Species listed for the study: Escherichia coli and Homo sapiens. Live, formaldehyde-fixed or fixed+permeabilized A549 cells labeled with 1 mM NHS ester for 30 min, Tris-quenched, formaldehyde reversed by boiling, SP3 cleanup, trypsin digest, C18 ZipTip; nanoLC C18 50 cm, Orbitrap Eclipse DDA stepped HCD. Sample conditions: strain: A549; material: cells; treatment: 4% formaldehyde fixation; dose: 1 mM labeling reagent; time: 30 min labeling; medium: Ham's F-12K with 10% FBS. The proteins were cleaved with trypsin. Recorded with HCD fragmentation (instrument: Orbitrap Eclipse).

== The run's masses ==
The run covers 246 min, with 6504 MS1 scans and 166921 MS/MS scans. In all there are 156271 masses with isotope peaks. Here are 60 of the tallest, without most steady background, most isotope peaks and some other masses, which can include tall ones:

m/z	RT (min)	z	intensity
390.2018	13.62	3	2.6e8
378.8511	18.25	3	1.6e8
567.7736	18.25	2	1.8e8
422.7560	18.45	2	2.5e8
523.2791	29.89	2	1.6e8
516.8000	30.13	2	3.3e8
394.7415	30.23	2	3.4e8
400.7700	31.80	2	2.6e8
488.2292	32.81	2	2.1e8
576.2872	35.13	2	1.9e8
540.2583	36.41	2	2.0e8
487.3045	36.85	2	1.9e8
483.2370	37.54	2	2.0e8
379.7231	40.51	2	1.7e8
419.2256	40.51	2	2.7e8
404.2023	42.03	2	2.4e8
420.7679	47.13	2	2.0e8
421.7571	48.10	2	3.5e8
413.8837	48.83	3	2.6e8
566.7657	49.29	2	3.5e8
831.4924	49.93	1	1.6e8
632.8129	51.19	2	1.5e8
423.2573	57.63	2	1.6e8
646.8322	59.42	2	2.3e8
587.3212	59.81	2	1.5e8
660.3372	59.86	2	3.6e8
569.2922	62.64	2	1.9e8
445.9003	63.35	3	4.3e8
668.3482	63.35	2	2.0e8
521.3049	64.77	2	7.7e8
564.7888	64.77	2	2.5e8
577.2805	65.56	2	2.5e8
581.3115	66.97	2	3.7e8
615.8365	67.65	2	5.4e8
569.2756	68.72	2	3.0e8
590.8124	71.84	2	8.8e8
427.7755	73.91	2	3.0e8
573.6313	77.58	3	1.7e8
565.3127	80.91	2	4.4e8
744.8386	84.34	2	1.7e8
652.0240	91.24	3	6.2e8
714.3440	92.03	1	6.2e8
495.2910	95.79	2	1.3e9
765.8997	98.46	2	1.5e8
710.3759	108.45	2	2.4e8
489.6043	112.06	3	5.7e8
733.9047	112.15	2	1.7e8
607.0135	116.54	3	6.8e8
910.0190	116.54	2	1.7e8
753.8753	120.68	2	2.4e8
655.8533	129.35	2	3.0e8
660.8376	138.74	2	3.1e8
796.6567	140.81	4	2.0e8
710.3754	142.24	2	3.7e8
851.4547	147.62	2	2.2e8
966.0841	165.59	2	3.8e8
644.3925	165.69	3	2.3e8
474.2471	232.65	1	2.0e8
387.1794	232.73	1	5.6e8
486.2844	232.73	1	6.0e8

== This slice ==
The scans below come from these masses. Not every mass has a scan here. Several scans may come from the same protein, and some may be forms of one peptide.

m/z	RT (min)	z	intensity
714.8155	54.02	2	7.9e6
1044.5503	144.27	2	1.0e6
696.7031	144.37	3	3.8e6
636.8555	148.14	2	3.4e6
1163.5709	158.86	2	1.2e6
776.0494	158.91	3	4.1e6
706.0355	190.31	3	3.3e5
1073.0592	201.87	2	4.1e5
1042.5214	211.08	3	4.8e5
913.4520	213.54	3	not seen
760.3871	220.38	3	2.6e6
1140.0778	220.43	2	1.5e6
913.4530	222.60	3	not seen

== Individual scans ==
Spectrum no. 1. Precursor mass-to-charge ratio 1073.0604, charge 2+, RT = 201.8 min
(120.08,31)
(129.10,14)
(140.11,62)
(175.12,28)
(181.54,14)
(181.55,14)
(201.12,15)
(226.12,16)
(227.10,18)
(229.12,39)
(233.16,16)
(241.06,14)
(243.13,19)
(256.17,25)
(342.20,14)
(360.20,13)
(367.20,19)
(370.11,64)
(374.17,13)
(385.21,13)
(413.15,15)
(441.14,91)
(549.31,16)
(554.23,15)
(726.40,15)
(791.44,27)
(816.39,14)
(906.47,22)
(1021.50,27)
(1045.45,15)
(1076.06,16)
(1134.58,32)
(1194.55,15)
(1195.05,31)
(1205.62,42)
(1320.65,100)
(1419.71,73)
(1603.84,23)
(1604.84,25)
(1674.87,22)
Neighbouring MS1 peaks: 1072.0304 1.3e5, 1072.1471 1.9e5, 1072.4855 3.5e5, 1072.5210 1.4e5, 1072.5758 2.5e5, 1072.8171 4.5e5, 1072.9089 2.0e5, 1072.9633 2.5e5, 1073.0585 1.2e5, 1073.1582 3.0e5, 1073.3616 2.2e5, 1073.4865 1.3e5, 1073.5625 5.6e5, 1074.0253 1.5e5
Call: VELEAK(+57.02)VDALNDEINFLR
Reliability: outside chance, 30%
Runners-up: VELEAKVD(+57.02)ALNDEINFLR, outside chance, 5%; something else, favoured, 65%
The peaks do not settle the modification site.
Fragment annotation under the best match: 120.08 (imm. F), 175.12 (y1), 201.12 (a2), 229.12 (b2), 342.20 (b3), 549.31 (y4), 791.44 (y6), 906.47 (y7), 1603.84 (y13), 1604.84 (y13 M+1), 1674.87 (y14)

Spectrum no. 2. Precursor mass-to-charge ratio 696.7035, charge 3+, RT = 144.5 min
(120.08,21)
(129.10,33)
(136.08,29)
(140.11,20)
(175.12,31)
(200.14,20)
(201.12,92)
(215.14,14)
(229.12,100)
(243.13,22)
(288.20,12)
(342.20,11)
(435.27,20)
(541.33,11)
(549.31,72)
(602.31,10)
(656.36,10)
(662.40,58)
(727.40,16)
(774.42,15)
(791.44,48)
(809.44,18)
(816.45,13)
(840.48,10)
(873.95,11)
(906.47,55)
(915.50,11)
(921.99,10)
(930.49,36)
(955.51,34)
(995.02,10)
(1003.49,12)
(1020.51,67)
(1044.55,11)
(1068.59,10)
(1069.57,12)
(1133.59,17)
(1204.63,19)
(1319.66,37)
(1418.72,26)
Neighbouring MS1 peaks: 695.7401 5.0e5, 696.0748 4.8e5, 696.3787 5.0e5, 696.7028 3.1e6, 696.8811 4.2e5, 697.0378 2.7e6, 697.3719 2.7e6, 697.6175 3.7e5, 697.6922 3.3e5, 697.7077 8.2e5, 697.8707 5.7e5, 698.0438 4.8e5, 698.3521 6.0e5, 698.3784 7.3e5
Call: VELEAKVDALNDEINFLR
Reliability: secure, 99%
Fragment annotation: 120.08 (imm. F), 175.12 (y1), 200.14 (internal-AK), 201.12 (a2), 215.14 (internal-EL-CO), 229.12 (b2), 243.13 (internal-EL), 288.20 (y2), 342.20 (b3), 435.27 (y3), 549.31 (y4), 662.40 (y5), 774.42 (y6-NH3), 791.44 (y6), 809.44 (y14^2), 873.95 (y15^2), 906.47 (y7), 921.99 (y16-NH3^2), 930.49 (y16^2), 955.51 (b9), 995.02 (y17^2), 1003.49 (y8-NH3), 1020.51 (y8), 1044.55 (prec^2), 1068.59 (b10), 1133.59 (y9), 1204.63 (y10), 1319.66 (y11), 1418.72 (y12)

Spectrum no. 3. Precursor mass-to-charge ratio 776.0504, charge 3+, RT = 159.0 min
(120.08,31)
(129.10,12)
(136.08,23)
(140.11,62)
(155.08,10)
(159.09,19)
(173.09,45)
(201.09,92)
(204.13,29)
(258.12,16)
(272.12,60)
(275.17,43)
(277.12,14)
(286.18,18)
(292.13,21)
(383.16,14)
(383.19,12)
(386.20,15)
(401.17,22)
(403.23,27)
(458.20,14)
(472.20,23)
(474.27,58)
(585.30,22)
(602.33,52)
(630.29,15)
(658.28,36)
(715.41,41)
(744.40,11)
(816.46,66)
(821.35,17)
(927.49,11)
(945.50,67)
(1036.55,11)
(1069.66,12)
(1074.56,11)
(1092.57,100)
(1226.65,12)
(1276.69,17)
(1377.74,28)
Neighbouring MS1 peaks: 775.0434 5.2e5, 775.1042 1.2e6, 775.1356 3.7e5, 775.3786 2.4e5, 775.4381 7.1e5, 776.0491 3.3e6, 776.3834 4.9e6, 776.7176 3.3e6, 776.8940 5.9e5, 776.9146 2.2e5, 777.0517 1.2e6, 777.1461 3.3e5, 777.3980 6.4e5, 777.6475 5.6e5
Call: AEAEAWYQTK(+56.03)FETLQAQAGK
Reliability: probable, 90%
Fragment annotation: 120.08 (imm. F), 129.10 (y1-H2O), 136.08 (imm. Y), 159.09 (imm. W), 173.09 (a2), 201.09 (b2), 204.13 (y2), 258.12 (internal-AW), 272.12 (b3), 275.17 (y3), 277.12 (internal-FE), 286.18 (internal-TK(+56.03)), 292.13 (internal-YQ), 383.16 (b4-H2O), 386.20 (y4-NH3), 401.17 (b4), 403.23 (y4), 458.20 (internal-AEAW), 472.20 (b5), 474.27 (y5), 585.30 (y6-NH3), 602.33 (y6), 630.29 (a6), 658.28 (b6), 715.41 (y7), 744.40 (y13-H2O^2), 816.46 (y8), 821.35 (b7), 927.49 (y9-H2O), 945.50 (y9), 1074.56 (y10-H2O), 1092.57 (y10), 1276.69 (y11), 1377.74 (y12)

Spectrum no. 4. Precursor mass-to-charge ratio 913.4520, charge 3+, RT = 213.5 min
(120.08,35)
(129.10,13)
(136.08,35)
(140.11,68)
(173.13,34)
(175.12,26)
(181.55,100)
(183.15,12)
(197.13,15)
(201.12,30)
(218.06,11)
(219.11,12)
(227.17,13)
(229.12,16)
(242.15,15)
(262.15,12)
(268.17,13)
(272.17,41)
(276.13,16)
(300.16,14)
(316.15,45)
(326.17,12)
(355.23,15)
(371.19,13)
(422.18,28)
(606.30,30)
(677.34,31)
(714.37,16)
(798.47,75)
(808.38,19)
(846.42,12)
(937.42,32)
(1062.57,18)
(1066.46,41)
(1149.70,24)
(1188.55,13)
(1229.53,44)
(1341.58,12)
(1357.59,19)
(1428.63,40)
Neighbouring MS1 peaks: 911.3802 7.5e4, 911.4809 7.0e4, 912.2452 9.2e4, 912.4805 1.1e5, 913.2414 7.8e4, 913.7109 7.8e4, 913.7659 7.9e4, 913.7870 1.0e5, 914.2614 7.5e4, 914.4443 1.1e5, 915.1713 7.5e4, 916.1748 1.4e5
Call: SLDLDGIIAEVK(+56.03)AQYEEMAK(+56.03)C(+57.02)SR
Reliability: probable, 90%
Fragment annotation: 136.08 (imm. Y), 173.13 (a2), 175.12 (y1), 201.12 (b2), 227.17 (internal-II), 229.12 (internal-LD), 262.15 (y2), 300.16 (internal-AEV), 316.15 (b3), 355.23 (internal-VK(+56.03)A), 422.18 (y3), 606.30 (y4), 677.34 (y5), 714.37 (b7), 808.38 (y6), 937.42 (y7), 1066.46 (y8), 1229.53 (y9), 1357.59 (y10), 1428.63 (y11)

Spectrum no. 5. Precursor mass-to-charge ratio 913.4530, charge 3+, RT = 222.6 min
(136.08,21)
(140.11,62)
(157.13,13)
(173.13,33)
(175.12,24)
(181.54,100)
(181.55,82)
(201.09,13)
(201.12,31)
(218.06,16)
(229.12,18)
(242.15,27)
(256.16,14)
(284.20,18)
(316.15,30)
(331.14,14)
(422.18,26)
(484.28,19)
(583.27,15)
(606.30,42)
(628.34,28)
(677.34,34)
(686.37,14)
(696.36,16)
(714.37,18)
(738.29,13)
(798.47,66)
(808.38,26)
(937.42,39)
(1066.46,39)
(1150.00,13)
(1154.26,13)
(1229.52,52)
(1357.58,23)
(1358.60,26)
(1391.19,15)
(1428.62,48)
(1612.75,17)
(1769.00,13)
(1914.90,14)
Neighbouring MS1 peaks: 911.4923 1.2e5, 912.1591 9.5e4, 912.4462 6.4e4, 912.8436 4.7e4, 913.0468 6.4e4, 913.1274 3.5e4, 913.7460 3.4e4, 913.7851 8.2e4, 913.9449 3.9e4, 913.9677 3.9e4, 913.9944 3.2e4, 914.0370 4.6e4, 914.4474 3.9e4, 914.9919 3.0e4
The same precursor as scan 4, but 9 min later. Shared peaks include scan 4's y4, y5, y6, y7, y8, y9, y10 and y11.
Call: SLDLDGIIAEVK(+56.03)AQYEEMAK(+56.03)C(+57.02)SR
Reliability: probable, 90%
Fragment annotation: 136.08 (imm. Y), 173.13 (a2), 175.12 (y1), 201.09 (internal-AE), 201.12 (b2), 229.12 (internal-LD), 256.16 (internal-K(+56.03)A), 284.20 (internal-VK(+56.03)), 316.15 (b3), 422.18 (y3), 484.28 (internal-AEVK(+56.03)), 583.27 (b6-H2O), 606.30 (y4), 677.34 (y5), 686.37 (a7), 696.36 (b7-H2O), 714.37 (b7), 808.38 (y6), 937.42 (y7), 1066.46 (y8), 1229.52 (y9), 1357.58 (y10), 1428.62 (y11), 1612.75 (y12)

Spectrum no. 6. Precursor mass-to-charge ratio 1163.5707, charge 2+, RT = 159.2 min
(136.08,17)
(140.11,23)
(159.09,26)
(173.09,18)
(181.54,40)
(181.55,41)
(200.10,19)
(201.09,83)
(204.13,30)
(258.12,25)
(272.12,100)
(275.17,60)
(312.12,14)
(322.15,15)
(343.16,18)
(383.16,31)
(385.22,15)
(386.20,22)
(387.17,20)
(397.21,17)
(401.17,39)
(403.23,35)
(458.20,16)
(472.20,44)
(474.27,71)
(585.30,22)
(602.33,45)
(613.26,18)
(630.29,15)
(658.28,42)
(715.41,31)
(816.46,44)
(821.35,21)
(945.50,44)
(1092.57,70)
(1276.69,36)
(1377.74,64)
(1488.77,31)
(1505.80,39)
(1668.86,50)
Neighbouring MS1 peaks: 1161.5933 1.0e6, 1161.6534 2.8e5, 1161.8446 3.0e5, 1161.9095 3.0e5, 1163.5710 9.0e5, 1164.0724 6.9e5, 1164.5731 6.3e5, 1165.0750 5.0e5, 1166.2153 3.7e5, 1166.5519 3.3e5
The same neutral mass as scan 3, in a different charge state and at about the same time. The peaks in common include scan 3's y5, y6, y7, y8, y9, y10, y11 and y12.
Call: AEAEAWYQTK(+56.03)FETLQAQAGK
Reliability: probable, 90%
Fragment annotation: 136.08 (imm. Y), 159.09 (imm. W), 173.09 (a2), 200.10 (internal-QA), 201.09 (b2), 204.13 (y2), 258.12 (internal-AW), 272.12 (b3), 275.17 (y3), 383.16 (b4-H2O), 385.22 (y4-H2O), 386.20 (y4-NH3), 387.17 (internal-EAW), 401.17 (b4), 403.23 (y4), 458.20 (internal-AEAW), 472.20 (b5), 474.27 (y5), 585.30 (y6-NH3), 602.33 (y6), 630.29 (a6), 658.28 (b6), 715.41 (y7), 816.46 (y8), 821.35 (b7), 945.50 (y9), 1092.57 (y10), 1276.69 (y11), 1377.74 (y12), 1488.77 (y13-NH3), 1505.80 (y13), 1668.86 (y14)

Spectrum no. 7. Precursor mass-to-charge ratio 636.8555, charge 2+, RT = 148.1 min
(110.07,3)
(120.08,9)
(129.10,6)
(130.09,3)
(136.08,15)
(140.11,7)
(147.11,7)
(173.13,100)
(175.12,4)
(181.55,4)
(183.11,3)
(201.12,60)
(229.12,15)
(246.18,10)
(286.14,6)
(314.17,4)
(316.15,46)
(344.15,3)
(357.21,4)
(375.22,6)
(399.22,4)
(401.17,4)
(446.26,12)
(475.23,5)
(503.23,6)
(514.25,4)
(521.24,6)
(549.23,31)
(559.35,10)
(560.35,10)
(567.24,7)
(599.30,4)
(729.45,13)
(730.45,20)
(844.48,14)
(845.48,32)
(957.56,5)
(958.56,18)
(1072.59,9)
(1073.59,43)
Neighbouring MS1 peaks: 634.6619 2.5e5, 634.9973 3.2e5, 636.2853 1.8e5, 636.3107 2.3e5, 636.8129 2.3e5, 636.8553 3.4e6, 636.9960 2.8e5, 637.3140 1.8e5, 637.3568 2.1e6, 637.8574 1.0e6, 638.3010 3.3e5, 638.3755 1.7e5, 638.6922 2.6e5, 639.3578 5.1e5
Call: SLDLDGIIAEVK
Reliability: secure, 99%
Fragment annotation: 129.10 (y1-H2O), 130.09 (y1-NH3), 147.11 (y1), 173.13 (a2), 183.11 (b2-H2O), 201.12 (b2), 229.12 (internal-LD), 246.18 (y2), 286.14 (internal-LDG), 314.17 (internal-IAE), 316.15 (b3), 344.15 (internal-DLD), 357.21 (y3-H2O), 375.22 (y3), 399.22 (internal-LDGI), 401.17 (internal-DLDG), 446.26 (y4), 559.35 (y5), 729.45 (y7), 844.48 (y8), 957.56 (y9), 1072.59 (y10)

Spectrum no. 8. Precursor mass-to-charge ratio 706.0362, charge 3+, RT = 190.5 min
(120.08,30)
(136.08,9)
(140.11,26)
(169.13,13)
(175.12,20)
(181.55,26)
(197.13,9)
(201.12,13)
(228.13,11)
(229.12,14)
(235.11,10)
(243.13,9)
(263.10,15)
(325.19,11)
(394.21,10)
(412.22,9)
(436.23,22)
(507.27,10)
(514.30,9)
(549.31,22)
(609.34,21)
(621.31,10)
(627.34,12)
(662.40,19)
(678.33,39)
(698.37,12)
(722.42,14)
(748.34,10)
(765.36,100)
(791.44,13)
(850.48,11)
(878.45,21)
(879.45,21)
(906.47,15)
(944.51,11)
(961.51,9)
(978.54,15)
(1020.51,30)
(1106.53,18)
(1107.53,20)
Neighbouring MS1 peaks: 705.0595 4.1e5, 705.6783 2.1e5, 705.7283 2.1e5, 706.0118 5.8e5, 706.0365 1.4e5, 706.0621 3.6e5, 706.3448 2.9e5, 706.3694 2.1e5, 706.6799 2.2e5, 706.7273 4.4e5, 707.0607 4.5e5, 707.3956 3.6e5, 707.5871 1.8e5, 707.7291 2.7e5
Call: VELEAK(+27.99)VDALNDEINFLR
Reliability: uncertain, 40%
Runners-up: something else, uncertain, 60%
Fragment annotation: 120.08 (imm. F), 175.12 (y1), 201.12 (a2), 229.12 (b2), 549.31 (y4), 662.40 (y5), 698.37 (b6), 791.44 (y6), 906.47 (y7), 1020.51 (y8)

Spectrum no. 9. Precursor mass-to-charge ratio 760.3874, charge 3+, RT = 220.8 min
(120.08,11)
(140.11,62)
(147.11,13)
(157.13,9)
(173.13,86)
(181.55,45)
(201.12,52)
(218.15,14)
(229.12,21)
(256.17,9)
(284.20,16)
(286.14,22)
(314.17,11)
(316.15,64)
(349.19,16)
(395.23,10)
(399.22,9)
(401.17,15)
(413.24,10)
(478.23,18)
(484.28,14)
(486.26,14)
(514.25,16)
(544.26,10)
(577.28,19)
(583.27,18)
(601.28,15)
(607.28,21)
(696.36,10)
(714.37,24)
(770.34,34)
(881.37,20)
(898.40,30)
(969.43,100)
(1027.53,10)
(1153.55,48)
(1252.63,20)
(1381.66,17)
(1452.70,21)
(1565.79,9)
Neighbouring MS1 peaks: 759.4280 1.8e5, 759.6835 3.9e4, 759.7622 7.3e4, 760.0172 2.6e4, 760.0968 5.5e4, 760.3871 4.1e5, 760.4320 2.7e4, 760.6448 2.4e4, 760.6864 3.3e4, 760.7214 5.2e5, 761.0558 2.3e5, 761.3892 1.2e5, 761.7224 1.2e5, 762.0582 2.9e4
Compared with scan 4, the neutral mass is about 459.19 Da lighter. The peaks in common include that scan's b2, b3 and b7. Shifted by that mass: scan 4's y4 to 147.11 (y1 here), y5 to 218.15 (y2 here), y6 to 349.19 (y3 here), y7 to 478.23 (y4 here), y8 to 607.28 (y5 here).
Call: SLDLDGIIAEVK(+56.03)AQYEEMAK
Reliability: probable, 90%
Fragment annotation: 147.11 (y1), 173.13 (a2), 201.12 (b2), 218.15 (y2), 229.12 (internal-LD), 256.17 (internal-K(+56.03)A), 284.20 (internal-VK(+56.03)), 286.14 (internal-LDG), 314.17 (internal-IAE), 316.15 (b3), 349.19 (y3), 395.23 (internal-EVK(+56.03)-H2O), 399.22 (internal-LDGI), 401.17 (internal-DLDG), 413.24 (internal-EVK(+56.03)), 478.23 (y4), 484.28 (internal-AEVK(+56.03)), 544.26 (b5), 577.28 (y9^2), 583.27 (b6-H2O), 601.28 (b6), 607.28 (y5), 696.36 (b7-H2O), 714.37 (b7), 770.34 (y6), 881.37 (y7-NH3), 898.40 (y7), 969.43 (y8), 1027.53 (b10), 1153.55 (y9), 1252.63 (y10), 1381.66 (y11), 1452.70 (y12), 1565.79 (y13)

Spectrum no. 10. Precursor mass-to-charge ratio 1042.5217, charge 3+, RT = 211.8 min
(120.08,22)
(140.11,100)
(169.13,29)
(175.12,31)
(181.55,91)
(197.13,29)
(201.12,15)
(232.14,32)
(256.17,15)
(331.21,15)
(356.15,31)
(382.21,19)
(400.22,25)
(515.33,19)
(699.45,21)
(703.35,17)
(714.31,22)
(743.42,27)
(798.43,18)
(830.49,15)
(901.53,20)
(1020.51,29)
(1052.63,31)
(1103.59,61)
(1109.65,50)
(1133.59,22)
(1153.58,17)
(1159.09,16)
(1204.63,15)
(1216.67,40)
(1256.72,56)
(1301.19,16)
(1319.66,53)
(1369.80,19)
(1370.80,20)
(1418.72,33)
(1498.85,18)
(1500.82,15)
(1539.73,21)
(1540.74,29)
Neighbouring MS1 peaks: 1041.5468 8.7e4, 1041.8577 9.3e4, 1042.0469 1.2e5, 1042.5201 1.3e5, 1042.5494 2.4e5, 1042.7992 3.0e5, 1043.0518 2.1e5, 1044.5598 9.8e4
Call: DVDAAYMSK(+56.03)VELEAKVDALNDEINFLR selected as M+1
Reliability: outside chance, 25%
Runners-up: DVDAAYMSKVELEAK(+56.03)VDALNDEINFLR selected as M+1, outside chance, 15%; something else, uncertain, 60%
The peaks do not settle the modification site.
Fragment annotation under the best match: 120.08 (imm. F), 175.12 (y1), 1020.51 (y8), 1133.59 (y9), 1204.63 (y10), 1319.66 (y11), 1418.72 (y12)

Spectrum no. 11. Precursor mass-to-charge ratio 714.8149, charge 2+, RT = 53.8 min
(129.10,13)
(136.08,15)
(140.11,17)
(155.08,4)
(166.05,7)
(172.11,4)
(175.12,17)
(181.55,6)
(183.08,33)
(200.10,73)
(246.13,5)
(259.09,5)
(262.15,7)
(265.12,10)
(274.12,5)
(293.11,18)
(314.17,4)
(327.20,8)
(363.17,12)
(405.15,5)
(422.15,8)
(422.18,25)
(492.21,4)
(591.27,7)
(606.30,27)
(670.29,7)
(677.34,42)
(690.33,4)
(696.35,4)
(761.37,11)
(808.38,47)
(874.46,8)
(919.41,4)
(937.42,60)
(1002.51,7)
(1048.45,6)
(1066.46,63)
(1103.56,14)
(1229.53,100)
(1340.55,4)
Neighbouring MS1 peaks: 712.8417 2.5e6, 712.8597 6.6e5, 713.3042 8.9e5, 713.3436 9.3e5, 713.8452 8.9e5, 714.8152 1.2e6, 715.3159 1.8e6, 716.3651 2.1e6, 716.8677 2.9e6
Compared with scan 4, this peptide measures about 1309.72 Da lighter. The peaks in common include that scan's y2, y3, y4, y5, y6, y7, y8 and y9.
Call: AQYEEMAK(+56.03)C(+57.02)SR
Reliability: probable, 90%
Fragment annotation: 136.08 (imm. Y), 172.11 (a2), 175.12 (y1), 183.08 (b2-NH3), 200.10 (b2), 259.09 (internal-EE), 262.15 (y2), 265.12 (internal-YE-CO), 293.11 (internal-YE), 363.17 (b3), 405.15 (y3-NH3), 422.15 (internal-YEE), 422.18 (y3), 492.21 (b4), 606.30 (y4), 670.29 (y10-H2O^2), 677.34 (y5), 808.38 (y6), 919.41 (y7-H2O), 937.42 (y7), 1048.45 (y8-H2O), 1066.46 (y8), 1229.53 (y9), 1340.55 (y10-NH3)

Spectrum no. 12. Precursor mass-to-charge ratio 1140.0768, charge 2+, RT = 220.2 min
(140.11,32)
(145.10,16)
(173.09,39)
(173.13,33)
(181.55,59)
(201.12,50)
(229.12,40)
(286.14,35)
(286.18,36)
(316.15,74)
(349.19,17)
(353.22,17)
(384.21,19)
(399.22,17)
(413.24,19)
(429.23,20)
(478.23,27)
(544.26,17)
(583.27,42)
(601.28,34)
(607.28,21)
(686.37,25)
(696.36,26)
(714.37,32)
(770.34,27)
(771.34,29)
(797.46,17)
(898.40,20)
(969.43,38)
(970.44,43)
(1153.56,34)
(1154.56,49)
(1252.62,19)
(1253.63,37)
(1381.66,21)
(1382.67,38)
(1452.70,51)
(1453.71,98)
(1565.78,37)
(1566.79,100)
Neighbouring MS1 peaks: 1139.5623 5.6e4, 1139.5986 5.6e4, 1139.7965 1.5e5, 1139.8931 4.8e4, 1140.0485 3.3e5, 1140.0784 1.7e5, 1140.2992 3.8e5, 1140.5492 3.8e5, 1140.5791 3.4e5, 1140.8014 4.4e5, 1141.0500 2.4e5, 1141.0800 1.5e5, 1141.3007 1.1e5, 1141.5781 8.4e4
The same neutral mass as scan 9, at another charge. The peaks in common include that scan's y6, y7, y8, y9, y10, y11, y12 and y13.
Call: SLDLDGIIAEVK(+56.03)AQYEEMAK
Reliability: probable, 90%
Fragment annotation: 173.13 (a2), 201.12 (b2), 229.12 (internal-LD), 286.14 (internal-LDG), 316.15 (b3), 349.19 (y3), 399.22 (internal-LDGI), 413.24 (internal-EVK(+56.03)), 429.23 (b4), 478.23 (y4), 544.26 (b5), 583.27 (b6-H2O), 601.28 (b6), 607.28 (y5), 686.37 (a7), 696.36 (b7-H2O), 714.37 (b7), 770.34 (y6), 898.40 (y7), 969.43 (y8), 970.44 (y8 M+1), 1153.56 (y9), 1154.56 (y9 M+1), 1252.62 (y10), 1381.66 (y11), 1452.70 (y12), 1565.78 (y13)

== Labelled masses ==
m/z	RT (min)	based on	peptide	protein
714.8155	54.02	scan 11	AQYEEMAK(+56.03)C(+57.02)SR	KRT7 (or a close relative)
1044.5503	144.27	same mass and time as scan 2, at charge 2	VELEAKVDALNDEINFLR	KRT7 (or a close relative)
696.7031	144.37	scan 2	VELEAKVDALNDEINFLR	KRT7 (or a close relative)
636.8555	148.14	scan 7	SLDLDGIIAEVK	KRT7 (or a close relative)
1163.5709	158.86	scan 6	AEAEAWYQTK(+56.03)FETLQAQAGK	KRT7 (or a close relative)
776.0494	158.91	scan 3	AEAEAWYQTK(+56.03)FETLQAQAGK	KRT7 (or a close relative)
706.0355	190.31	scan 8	VELEAK(+27.99)VDALNDEINFLR (only a guess)	KRT7 (or a close relative), if the peptide is right
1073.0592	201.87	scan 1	VELEAK(+57.02)VDALNDEINFLR (only a guess)	KRT7 (or a close relative), if the peptide is right
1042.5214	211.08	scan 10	DVDAAYMSK(+56.03)VELEAKVDALNDEINFLR selected as M+1 (only a guess)	KRT7 (or a close relative), if the peptide is right
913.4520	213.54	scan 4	SLDLDGIIAEVK(+56.03)AQYEEMAK(+56.03)C(+57.02)SR	KRT7 (or a close relative)
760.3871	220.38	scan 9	SLDLDGIIAEVK(+56.03)AQYEEMAK	KRT7 (or a close relative)
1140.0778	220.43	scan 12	SLDLDGIIAEVK(+56.03)AQYEEMAK	KRT7 (or a close relative)
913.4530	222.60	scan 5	SLDLDGIIAEVK(+56.03)AQYEEMAK(+56.03)C(+57.02)SR	KRT7 (or a close relative)

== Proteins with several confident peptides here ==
- Scans 2, 3, 4, 5, 6, 7, 9, 11 and 12: 6 peptides of Keratin, type II cytoskeletal 7 (KRT7, P08729). These scans cover residues 209-226 and 254-296 of its 469 residues. Scans 1, 8 and 10 may belong here too.